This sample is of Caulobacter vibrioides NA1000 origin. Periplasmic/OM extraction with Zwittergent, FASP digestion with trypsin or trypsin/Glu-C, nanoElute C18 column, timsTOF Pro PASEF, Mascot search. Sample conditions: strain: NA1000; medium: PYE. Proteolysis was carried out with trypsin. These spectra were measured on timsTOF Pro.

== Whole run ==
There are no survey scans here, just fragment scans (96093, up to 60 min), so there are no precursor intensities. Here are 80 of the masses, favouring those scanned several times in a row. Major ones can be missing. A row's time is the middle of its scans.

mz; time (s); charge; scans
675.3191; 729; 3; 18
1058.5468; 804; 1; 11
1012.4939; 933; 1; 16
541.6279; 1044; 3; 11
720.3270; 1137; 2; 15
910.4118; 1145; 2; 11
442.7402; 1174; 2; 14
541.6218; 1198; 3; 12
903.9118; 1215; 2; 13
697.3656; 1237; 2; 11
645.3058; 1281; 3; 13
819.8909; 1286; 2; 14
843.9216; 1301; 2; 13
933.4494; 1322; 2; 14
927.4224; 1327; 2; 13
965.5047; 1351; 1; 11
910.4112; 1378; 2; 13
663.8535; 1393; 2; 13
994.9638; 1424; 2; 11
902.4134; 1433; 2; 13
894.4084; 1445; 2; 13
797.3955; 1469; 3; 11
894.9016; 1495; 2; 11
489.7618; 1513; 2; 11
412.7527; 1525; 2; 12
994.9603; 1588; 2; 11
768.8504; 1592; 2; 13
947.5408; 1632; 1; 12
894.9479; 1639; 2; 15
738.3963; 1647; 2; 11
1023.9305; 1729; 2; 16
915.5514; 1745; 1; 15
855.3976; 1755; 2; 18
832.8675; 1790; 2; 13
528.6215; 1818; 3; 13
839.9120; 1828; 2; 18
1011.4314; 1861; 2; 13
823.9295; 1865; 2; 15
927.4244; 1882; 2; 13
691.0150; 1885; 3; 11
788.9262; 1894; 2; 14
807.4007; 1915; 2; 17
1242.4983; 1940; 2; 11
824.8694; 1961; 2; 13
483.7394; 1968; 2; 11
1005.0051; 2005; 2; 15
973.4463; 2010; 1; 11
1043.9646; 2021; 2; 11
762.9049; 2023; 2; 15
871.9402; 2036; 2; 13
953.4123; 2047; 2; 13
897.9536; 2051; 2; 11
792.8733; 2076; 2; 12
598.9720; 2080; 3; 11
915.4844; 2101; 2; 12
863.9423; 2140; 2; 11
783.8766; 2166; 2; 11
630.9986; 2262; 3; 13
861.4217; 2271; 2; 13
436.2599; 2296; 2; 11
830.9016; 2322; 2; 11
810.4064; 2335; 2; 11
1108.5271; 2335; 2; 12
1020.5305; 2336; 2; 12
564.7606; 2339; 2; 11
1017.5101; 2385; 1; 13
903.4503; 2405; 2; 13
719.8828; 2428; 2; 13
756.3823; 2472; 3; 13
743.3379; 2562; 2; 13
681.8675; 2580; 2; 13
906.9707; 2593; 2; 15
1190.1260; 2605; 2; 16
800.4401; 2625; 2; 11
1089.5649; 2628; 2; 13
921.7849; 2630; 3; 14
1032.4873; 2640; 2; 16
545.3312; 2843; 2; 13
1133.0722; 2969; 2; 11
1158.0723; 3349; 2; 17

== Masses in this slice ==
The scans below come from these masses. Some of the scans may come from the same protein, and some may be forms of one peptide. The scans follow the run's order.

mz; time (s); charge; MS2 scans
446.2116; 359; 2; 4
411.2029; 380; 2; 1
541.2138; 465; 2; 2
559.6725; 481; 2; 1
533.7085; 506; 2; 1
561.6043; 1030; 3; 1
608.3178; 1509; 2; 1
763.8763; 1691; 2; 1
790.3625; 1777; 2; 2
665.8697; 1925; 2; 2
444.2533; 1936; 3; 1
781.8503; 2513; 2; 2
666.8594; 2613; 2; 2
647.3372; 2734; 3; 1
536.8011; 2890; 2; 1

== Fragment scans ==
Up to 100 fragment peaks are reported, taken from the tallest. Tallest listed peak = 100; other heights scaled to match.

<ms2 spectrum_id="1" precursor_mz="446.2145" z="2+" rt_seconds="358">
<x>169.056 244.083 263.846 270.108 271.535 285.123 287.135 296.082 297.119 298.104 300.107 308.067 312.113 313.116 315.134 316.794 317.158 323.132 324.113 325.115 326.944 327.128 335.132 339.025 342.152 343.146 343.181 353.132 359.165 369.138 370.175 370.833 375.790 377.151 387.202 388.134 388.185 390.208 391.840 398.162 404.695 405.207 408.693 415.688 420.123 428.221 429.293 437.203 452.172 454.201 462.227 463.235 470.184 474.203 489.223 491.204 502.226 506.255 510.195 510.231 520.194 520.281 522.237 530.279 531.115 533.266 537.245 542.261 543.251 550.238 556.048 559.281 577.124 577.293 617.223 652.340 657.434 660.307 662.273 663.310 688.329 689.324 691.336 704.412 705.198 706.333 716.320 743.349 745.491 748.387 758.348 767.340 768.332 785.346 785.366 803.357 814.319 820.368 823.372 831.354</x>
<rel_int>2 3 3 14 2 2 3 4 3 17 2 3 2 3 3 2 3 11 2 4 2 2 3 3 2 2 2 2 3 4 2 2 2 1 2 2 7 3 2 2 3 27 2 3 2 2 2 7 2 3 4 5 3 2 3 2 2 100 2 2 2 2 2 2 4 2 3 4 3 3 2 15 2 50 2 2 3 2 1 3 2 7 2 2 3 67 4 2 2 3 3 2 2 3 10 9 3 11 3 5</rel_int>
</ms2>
Top candidate: ANEATTER
Match probability: 99%
Competing matches: none close
Assigned peaks:
mz,ion
287.135,a3
297.119,b3-H2O
298.104,b3-NH3
315.134,b3
369.138,b4-NH3
387.202,y3-H2O
388.185,y3-NH3
405.207,y3
437.203,precursor-H2O(2+)
470.184,b5-NH3
489.223,y4-NH3
506.255,y4
559.281,y5-H2O
577.293,y5
688.329,y6-H2O
706.333,y6
803.357,y7-NH3
820.368,y7

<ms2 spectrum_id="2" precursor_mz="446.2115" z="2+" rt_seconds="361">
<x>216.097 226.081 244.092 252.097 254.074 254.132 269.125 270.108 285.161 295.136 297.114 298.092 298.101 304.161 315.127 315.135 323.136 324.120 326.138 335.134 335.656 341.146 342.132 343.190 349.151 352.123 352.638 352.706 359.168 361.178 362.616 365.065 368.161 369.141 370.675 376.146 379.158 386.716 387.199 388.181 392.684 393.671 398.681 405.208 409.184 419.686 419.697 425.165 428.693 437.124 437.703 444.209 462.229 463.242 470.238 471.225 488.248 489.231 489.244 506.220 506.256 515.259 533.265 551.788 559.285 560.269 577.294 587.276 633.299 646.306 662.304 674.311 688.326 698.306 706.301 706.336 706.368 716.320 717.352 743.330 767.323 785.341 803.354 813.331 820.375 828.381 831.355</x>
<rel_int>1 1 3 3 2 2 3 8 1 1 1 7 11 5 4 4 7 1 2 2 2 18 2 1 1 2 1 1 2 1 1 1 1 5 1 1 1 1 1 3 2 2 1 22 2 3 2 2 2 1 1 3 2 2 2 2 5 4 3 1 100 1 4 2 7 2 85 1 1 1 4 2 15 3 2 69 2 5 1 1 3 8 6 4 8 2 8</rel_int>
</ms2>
The same precursor as scan 1 and at about the same time. The peaks in common include scan 1's b3, y3, y4, y5, y6 and y7.
Top candidate: ANEATTER
Match probability: 99%
Competing matches: none close
Assigned peaks:
mz,ion
216.097,int(NE-CO)
226.081,int(NE-H2O)
244.092,int(NE)
298.101,b3-NH3
304.161,y2
315.127,b3
369.141,b4-NH3
387.199,y3-H2O
388.181,y3-NH3
405.208,y3
488.248,y4-H2O
489.231,y4-NH3
506.256,y4
559.285,y5-H2O
560.269,y5-NH3
577.294,y5
688.326,y6-H2O
706.336,y6
803.354,y7-NH3
820.375,y7

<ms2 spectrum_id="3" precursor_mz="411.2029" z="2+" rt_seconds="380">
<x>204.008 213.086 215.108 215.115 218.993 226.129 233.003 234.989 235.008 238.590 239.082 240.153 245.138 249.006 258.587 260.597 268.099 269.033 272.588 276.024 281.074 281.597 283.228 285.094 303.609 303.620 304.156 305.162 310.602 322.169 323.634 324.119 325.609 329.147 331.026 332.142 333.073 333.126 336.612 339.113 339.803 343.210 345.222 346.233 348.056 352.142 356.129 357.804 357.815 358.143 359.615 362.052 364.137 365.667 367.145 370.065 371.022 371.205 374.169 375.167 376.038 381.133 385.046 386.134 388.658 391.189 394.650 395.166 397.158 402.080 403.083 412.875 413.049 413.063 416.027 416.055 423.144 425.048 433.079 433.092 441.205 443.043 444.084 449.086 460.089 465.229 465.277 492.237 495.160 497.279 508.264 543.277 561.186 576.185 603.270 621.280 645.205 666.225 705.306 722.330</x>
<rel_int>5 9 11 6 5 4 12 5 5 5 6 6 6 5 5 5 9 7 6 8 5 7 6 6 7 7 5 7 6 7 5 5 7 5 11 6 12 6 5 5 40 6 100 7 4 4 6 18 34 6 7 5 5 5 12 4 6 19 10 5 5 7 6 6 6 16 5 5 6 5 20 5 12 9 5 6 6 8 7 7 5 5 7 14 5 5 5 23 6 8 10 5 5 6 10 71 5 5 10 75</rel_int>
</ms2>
Top candidate: VTETSER
Match probability: 99%
Competing matches: none close
Assigned peaks:
mz,ion
304.156,y2
332.142,int(TET)
374.169,y3-NH3
391.189,y3
492.237,y4
603.270,y5-H2O
621.280,y5
705.306,y6-NH3
722.330,y6

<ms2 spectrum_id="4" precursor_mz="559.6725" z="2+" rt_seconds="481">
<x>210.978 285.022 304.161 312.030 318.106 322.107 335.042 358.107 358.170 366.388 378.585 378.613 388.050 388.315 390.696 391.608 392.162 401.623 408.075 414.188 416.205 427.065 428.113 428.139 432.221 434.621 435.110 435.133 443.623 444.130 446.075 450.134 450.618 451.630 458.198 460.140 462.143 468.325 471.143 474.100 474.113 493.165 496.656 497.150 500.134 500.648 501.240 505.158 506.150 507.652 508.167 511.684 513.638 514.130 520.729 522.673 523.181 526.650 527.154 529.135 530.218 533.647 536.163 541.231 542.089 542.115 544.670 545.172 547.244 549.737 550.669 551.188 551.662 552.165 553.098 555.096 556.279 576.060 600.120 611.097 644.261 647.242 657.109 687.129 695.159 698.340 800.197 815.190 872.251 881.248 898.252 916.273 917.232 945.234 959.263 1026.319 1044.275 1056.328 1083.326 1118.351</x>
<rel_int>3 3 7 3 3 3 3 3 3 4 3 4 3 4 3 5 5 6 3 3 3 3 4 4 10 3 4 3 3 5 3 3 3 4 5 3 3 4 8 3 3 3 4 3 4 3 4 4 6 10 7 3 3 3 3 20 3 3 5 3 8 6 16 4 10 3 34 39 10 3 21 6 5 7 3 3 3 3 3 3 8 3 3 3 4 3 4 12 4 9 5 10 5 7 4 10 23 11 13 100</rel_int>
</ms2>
Top candidate: AMDSNDQER plus an iron(III) ion in place of three protons (+52.911 Da), site not determined
Match probability: 40%
Competing matches: another sequence or form (confidence 60%)
Assigned peaks:
mz,ion
304.161,y2
432.221,y3
530.218,y4-NH3
547.244,y4
550.669,precursor-H2O(2+)
644.261,y5-NH3
687.129,b6
815.190,b7
898.252,y7-H2O
916.273,y7

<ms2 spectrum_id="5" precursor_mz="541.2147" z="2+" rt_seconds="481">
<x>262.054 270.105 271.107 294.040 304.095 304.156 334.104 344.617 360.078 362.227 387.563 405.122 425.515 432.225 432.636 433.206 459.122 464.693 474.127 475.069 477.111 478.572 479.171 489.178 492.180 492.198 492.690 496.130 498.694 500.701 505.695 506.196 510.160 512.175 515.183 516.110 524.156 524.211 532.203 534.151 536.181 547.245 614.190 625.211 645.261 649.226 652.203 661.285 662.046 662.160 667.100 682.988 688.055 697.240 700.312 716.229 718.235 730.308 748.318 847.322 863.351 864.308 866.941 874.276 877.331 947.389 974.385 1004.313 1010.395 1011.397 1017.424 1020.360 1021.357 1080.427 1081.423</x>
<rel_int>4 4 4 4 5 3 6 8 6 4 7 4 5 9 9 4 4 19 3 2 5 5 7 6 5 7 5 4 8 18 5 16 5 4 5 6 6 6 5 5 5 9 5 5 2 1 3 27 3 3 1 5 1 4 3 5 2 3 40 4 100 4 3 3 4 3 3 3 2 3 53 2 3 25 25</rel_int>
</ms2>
Top candidate: AM(ox)DSNDQER
Match probability: 99%
Competing matches: none close
Assigned peaks:
mz,ion
304.156,y2
334.104,b3
432.225,y3
505.695,y8(2+)
532.203,precursor-H2O(2+)
547.245,y4
661.285,y5
730.308,y6-H2O
748.318,y6
863.351,y7
1010.395,y8
1081.423,precursor

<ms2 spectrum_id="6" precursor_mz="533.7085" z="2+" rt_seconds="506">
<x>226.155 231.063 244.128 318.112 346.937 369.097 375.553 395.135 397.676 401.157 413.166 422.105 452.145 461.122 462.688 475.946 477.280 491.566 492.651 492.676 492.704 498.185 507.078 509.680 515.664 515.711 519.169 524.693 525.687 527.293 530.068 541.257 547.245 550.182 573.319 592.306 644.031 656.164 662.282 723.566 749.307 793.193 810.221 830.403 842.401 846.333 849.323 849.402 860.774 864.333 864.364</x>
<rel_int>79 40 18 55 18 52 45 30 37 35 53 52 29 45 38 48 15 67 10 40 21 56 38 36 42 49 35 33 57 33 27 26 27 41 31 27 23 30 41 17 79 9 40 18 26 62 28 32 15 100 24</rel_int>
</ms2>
Top candidate: AMDSN(deam)DQER
Match probability: 90%
Competing matches: AMDSNDQ(deam)ER (confidence 5%)
Positional isomers that this scan does not fully resolve.
Assigned peaks for the leading candidate:
mz,ion
318.112,b3
498.185,y8(2+)
547.245,y4
662.282,y5
749.307,y6
846.333,y7-H2O
864.333,y7

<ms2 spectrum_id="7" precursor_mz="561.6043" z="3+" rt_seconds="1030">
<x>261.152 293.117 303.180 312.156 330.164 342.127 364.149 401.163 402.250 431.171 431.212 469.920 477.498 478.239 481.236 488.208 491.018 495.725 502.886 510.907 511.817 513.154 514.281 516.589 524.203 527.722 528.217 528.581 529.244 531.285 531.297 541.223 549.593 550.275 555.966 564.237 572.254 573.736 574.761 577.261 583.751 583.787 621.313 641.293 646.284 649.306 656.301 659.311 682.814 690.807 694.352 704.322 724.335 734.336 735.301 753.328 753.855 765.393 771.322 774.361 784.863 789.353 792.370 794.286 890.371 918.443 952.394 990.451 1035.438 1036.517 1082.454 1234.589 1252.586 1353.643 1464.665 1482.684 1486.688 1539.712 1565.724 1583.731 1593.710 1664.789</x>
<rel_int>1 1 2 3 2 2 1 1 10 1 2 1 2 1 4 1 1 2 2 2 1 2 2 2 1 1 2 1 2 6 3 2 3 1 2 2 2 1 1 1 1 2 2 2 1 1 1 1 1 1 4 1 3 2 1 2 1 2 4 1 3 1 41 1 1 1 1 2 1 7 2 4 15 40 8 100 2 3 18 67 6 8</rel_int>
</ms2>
Against scan 3, the neutral mass is about 861.40 Da heavier. Shifted by that mass: scan 3's y3 to 1252.586 (y11 here), y4 to 1353.643 (y12 here), y5 to 1482.684 (y13 here), y6 to 1583.731 (y14 here).
Top candidate: VTETSERDAYEVAGR
Match probability: 99%
Competing matches: none close
Assigned peaks:
mz,ion
303.180,y3
312.156,b3-H2O
330.164,b3
364.149,int(AYE)
402.250,y4
431.212,b4
488.208,int(SERD)
528.581,y14(3+)
531.285,y5
574.761,y10-NH3(2+)
641.293,b11(2+)
690.807,b12(2+)
694.352,y6
765.393,y7
792.370,y14(2+)
1036.517,y9
1234.589,y11-H2O
1252.586,y11
1353.643,y12
1464.665,y13-H2O
1482.684,y13
1565.724,y14-H2O
1583.731,y14

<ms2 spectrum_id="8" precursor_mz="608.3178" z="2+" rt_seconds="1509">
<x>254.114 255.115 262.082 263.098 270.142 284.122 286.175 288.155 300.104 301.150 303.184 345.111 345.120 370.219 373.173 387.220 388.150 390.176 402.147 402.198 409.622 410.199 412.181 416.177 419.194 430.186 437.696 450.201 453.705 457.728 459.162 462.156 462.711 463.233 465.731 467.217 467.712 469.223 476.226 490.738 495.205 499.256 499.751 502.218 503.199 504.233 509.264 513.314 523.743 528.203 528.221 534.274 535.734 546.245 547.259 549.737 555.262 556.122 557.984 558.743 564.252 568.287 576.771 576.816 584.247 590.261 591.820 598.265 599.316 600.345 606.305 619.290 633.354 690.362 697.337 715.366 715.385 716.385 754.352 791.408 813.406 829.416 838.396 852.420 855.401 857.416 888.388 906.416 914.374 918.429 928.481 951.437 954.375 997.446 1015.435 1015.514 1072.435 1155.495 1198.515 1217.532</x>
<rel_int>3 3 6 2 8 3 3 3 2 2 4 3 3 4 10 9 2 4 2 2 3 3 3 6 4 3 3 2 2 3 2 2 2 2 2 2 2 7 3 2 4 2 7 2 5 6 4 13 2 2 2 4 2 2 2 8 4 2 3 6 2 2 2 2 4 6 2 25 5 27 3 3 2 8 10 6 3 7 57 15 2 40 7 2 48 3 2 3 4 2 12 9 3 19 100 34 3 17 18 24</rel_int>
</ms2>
Top candidate: TVSVNDSPLAGR
Match probability: 99%
Competing matches: none close
Assigned peaks:
mz,ion
270.142,b3-H2O
286.175,int(VSV)
288.155,b3
301.150,int(SVN)
387.220,b4
416.177,int(SVND)
499.256,y10-H2O(2+)
499.751,y10-NH3(2+)
513.314,y5
599.316,precursor-H2O(2+)
600.345,y6
715.366,y7
829.416,y8
928.481,y9
1015.514,y10

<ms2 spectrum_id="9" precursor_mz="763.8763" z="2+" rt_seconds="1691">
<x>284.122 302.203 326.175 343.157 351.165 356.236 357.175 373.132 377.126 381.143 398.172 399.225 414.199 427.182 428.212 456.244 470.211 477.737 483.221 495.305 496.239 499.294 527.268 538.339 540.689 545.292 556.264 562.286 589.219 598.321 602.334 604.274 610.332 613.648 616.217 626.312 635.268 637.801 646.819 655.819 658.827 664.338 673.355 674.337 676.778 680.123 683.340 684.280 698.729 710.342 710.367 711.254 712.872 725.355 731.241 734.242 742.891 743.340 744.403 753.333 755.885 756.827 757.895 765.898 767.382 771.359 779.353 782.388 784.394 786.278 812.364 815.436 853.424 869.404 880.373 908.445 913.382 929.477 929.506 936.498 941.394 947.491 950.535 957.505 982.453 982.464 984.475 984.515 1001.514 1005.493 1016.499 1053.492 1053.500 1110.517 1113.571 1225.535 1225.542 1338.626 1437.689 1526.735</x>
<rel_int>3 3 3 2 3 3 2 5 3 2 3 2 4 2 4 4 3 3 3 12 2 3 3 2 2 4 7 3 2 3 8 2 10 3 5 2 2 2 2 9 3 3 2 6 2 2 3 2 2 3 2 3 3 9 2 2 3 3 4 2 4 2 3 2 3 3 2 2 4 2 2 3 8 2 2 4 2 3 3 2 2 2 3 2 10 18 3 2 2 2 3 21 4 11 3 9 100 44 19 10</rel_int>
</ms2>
Top candidate: RQPIDDGAEAGDIVA
Match probability: 99%
Competing matches: none close
Assigned peaks:
mz,ion
302.203,y3
357.175,int(AGDI)
373.132,int(DGAE)
399.225,y4-H2O
456.244,y5-H2O
483.221,b9-NH3(2+)
495.305,b4
545.292,y6
604.274,b12-H2O(2+)
610.332,b5
674.337,y7
710.342,b14-H2O(2+)
725.355,b6
782.388,b7
784.394,y9-H2O
853.424,b8
982.464,b9
1053.492,b10
1110.517,b11
1225.542,b12
1338.626,b13
1437.689,b14
1526.735,precursor

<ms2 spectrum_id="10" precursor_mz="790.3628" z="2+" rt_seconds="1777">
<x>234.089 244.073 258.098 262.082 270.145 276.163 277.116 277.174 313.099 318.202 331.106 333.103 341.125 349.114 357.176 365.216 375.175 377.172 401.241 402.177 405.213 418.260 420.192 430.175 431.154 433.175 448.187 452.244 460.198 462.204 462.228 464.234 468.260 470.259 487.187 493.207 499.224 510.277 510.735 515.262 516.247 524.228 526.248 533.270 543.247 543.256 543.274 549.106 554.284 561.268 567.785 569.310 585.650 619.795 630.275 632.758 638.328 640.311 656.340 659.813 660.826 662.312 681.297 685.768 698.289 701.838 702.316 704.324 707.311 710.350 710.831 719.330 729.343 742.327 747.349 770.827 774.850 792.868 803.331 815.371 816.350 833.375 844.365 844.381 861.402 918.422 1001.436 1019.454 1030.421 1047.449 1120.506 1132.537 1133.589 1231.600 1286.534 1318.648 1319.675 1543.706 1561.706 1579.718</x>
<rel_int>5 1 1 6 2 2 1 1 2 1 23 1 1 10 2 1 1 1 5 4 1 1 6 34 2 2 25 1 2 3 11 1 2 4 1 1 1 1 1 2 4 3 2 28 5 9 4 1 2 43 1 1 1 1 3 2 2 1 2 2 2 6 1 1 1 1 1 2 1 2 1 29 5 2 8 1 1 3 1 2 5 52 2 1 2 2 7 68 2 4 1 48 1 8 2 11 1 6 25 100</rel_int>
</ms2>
Top candidate: C(cam)TSVLWNGEAGETR
Match probability: 99%
Competing matches: none close
Assigned peaks:
mz,ion
234.089,a2
244.073,b2-H2O
262.082,b2
276.163,y2
331.106,b3-H2O
349.114,b3
401.241,int(TSVL)
405.213,y3
420.192,a4
430.175,b4-H2O
448.187,b4
462.228,y4
515.262,y5-H2O
516.247,y5-NH3
533.270,y5
543.256,b5-H2O
561.268,b5
659.813,y12(2+)
662.312,y6
701.838,y13-NH3(2+)
702.316,y7-NH3
710.350,y13(2+)
719.330,y7
729.343,b6-H2O
747.349,b6
815.371,y8-H2O
816.350,y8-NH3
833.375,y8
844.365,b7-NH3
861.402,b7
918.422,b8
1001.436,y9-H2O
1019.454,y9
1030.421,b9-NH3
1047.449,b9
1132.537,y10
1231.600,y11
1286.534,b12-H2O
1318.648,y12
1579.718,precursor

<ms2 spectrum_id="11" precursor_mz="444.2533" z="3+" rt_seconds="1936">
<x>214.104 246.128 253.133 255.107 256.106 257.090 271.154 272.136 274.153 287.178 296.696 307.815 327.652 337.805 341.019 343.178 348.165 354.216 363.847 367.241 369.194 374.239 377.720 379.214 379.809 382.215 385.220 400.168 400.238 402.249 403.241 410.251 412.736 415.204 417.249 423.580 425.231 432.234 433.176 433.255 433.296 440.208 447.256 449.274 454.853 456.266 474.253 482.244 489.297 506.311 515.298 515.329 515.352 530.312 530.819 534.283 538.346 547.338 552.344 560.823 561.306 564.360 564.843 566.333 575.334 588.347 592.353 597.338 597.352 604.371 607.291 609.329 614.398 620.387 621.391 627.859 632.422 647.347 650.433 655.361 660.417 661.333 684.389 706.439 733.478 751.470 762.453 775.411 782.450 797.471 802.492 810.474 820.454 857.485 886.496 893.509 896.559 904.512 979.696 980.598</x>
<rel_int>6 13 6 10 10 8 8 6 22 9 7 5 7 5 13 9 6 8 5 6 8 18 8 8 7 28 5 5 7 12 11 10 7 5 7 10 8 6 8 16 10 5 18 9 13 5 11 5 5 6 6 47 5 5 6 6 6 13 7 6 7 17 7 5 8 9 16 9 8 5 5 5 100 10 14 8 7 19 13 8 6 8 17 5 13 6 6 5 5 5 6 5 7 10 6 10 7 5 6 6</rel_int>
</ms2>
Top candidate: M(ox)GLRPILC(cam)INK
Match probability: 80%
Competing matches: another sequence or form (confidence 20%)
Assigned peaks:
mz,ion
374.239,y3
410.251,b4-CH4SO
474.253,b4
592.353,y10(2+)
620.387,b6-CH4SO
647.347,y5
684.389,b6
733.478,b7-CH4SO
797.471,b7
857.485,y7
893.509,b8-CH4SO

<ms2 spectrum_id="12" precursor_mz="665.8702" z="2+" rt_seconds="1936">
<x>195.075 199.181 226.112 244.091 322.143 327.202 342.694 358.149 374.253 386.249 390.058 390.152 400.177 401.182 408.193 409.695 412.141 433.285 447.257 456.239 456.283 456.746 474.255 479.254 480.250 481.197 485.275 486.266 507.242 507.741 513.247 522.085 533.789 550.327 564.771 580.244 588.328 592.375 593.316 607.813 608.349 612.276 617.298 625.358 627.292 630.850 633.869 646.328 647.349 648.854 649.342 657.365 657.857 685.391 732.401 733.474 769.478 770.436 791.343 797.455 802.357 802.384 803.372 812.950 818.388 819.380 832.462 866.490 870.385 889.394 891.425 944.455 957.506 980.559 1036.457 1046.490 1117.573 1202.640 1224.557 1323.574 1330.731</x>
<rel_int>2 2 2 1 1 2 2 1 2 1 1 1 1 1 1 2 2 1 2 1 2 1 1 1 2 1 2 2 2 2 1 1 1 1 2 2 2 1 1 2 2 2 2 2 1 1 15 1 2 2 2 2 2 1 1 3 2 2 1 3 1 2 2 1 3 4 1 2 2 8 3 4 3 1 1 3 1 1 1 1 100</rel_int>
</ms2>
Top candidate: M(ox)GLRPILC(cam)INK
Match probability: 90%
Competing matches: none close
Assigned peaks:
mz,ion
342.694,b6(2+)
456.239,b4-H2O
474.255,b4
479.254,b8(2+)
633.869,precursor-CH4SO(2+)
647.349,y5
657.365,precursor-NH3(2+)
733.474,b7-CH4SO
769.478,a7
797.455,b7
957.506,b8
1330.731,precursor

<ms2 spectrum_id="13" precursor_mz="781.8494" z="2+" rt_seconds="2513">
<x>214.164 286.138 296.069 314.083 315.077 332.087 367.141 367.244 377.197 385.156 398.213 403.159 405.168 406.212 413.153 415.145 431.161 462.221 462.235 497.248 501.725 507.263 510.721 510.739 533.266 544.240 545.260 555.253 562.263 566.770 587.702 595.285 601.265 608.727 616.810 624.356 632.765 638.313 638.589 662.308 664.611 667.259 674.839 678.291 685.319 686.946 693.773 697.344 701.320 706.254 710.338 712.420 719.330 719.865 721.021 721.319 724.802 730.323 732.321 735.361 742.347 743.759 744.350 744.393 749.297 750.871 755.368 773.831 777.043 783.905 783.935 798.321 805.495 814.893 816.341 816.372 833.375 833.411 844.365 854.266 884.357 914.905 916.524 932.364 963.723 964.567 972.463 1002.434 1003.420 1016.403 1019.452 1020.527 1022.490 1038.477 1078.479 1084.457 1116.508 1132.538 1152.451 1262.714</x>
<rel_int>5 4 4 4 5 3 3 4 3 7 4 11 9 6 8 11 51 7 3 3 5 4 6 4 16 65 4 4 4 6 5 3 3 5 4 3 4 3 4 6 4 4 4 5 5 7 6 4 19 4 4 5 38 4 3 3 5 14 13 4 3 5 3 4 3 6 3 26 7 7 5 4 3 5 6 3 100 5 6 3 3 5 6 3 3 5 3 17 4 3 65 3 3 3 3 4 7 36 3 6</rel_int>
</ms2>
Against scan 10, this peptide measures about 17.03 Da lighter. Recurring here: that scan's y4, y5, y6, y7, y8, y9, y10 and y13(2+). Shifted by that mass: scan 10's b3 to 332.087, b4 to 431.161, b5 to 544.240, b6 to 730.323, b7 to 844.365.
Top candidate: C(pyrocam)TSVLWNGEAGETR
Match probability: 85%
Competing matches: another sequence or form (confidence 15%)
Assigned peaks:
mz,ion
314.083,b3-H2O
332.087,b3
413.153,b4-H2O
431.161,b4
462.235,y4
533.266,y5
544.240,b5
566.770,y10(2+)
662.308,y6
701.320,y7-H2O
710.338,y13(2+)
719.330,y7
730.323,b6
816.341,y8-NH3
816.372,a7
833.375,y8
844.365,b7
884.357,b8-NH3
1002.434,y9-NH3
1019.452,y9
1132.538,y10

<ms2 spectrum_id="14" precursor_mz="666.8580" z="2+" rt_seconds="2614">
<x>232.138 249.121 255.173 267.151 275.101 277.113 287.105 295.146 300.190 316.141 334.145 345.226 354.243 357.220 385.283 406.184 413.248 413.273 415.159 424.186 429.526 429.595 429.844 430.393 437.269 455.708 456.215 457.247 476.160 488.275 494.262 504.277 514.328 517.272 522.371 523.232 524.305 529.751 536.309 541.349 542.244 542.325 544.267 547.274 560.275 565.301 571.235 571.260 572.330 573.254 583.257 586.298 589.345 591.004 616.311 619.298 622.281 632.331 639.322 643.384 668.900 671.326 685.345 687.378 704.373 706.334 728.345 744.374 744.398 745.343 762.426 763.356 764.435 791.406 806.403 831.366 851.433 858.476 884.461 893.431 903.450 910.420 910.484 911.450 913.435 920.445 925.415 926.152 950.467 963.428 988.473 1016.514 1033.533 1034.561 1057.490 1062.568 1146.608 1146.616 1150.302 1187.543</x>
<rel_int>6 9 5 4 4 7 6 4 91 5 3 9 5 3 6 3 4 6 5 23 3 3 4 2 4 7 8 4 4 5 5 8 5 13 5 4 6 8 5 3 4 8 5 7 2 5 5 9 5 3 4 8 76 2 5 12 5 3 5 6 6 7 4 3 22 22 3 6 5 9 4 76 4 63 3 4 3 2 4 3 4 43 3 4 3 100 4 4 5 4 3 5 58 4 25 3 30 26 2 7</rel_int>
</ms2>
Top candidate: SVLIESDPFLGR
Match probability: 99%
Competing matches: none close
Assigned peaks:
mz,ion
232.138,y2
300.190,b3
345.226,y3
385.283,a4
413.273,b4
514.328,a5
517.272,y9(2+)
524.305,b5-H2O
542.325,b5
565.301,y10-NH3(2+)
572.330,y5-NH3
589.345,y5
704.373,y6
744.374,b7
791.406,y7
920.445,y8
1016.514,y9-NH3
1033.533,y9
1146.616,y10

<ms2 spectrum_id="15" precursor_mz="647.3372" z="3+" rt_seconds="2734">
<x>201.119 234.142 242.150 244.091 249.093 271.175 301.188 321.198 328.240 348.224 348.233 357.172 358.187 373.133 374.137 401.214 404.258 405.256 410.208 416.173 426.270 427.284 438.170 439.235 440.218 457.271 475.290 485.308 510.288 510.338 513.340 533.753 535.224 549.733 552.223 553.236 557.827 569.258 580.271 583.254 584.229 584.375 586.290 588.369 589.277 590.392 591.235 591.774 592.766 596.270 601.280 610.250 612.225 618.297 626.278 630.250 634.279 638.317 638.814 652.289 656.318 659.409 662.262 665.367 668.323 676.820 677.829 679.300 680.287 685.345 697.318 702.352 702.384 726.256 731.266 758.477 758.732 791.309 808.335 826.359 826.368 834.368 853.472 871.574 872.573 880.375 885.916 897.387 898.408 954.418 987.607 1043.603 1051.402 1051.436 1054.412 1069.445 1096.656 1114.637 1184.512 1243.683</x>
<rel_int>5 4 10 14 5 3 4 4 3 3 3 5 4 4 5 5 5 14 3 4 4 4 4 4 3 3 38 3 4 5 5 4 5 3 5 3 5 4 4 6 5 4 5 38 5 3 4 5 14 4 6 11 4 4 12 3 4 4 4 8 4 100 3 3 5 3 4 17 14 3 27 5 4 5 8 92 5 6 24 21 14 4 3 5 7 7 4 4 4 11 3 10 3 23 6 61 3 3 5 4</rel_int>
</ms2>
Top candidate: QPIDDGAEAGDIVAIAGLSK
Match probability: 99%
Competing matches: none close
Assigned peaks:
mz,ion
234.142,y2
242.150,int(IAG)
244.091,int(DGA)
321.198,b3-H2O
373.133,int(DGAE)
404.258,y4
427.284,y9-H2O(2+)
457.271,y5-H2O
475.290,y5
552.223,b5-NH3
557.827,y12(2+)
569.258,b5
588.369,y6
626.278,b6
659.409,y7
679.300,b7-H2O
680.287,b7-NH3
697.318,b7
758.477,y8
808.335,b8-H2O
826.359,b8
871.574,y9
880.375,b9-NH3
897.387,b9
954.418,b10
1043.603,y11
1051.436,b11-H2O
1069.445,b11
1096.656,y12-H2O
1114.637,y12
1243.683,y13

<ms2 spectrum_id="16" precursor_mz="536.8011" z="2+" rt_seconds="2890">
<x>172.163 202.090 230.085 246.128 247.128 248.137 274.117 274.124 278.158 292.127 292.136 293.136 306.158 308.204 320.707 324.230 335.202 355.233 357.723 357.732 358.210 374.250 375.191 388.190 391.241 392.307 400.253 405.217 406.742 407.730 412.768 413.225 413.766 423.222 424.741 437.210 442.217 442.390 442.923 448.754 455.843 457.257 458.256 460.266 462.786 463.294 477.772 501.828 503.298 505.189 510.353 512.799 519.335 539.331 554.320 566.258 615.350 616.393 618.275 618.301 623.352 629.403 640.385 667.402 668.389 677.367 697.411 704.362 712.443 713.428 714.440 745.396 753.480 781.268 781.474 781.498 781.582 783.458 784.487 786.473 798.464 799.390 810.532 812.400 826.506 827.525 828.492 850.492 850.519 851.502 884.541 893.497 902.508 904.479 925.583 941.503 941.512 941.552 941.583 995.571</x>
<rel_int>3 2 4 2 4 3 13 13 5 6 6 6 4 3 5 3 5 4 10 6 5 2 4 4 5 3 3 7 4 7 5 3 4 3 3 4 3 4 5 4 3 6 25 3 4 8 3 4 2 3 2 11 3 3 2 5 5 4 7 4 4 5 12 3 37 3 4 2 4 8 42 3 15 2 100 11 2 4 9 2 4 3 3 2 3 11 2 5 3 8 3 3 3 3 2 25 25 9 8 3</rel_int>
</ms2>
Top candidate: MGLRPILC(cam)I
Match probability: 99%
Competing matches: none close
Assigned peaks:
mz,ion
274.124,y2-H2O
278.158,b5(2+)
292.136,y2
324.230,int(PIL)
391.241,b7(2+)
405.217,y3
458.256,b4
615.350,y5
668.389,b6
753.480,a7
781.474,b7
884.541,y7
941.503,b8
941.552,y8

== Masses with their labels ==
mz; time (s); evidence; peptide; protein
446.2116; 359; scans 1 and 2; ANEATTER; bipA
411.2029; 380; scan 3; VTETSER; bipA
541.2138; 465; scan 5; AM(ox)DSNDQER; bipA
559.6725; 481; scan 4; AMDSNDQER, carrying an iron(III) ion in place of three protons (+52.911 Da) at an undetermined site (only a guess); bipA, if the peptide is right
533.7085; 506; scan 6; AMDSN(deam)DQER (site uncertain); bipA
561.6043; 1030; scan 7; VTETSERDAYEVAGR; bipA
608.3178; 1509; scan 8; TVSVNDSPLAGR; bipA
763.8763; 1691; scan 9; RQPIDDGAEAGDIVA; bipA
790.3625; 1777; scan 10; C(cam)TSVLWNGEAGETR; bipA
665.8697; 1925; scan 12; M(ox)GLRPILC(cam)INK; bipA
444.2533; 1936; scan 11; M(ox)GLRPILC(cam)INK (uncertain); bipA, if the peptide is right
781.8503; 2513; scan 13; C(pyrocam)TSVLWNGEAGETR; bipA
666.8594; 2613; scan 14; SVLIESDPFLGR; bipA
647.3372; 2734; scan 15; QPIDDGAEAGDIVAIAGLSK; bipA
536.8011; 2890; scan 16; MGLRPILC(cam)I; bipA

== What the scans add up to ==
- Scans 1, 2, 3, 5, 6, 7, 8, 9, 10, 12, 13, 14, 15 and 16: 11 peptides of Large ribosomal subunit assembly factor BipA (bipA, A0A0H3C6J8). These scans cover residues 32-48, 58-71, 121-131, 213-224, 267-287, 316-327 and 353-367 of its 610 residues. Scans 4 and 11 may belong here too.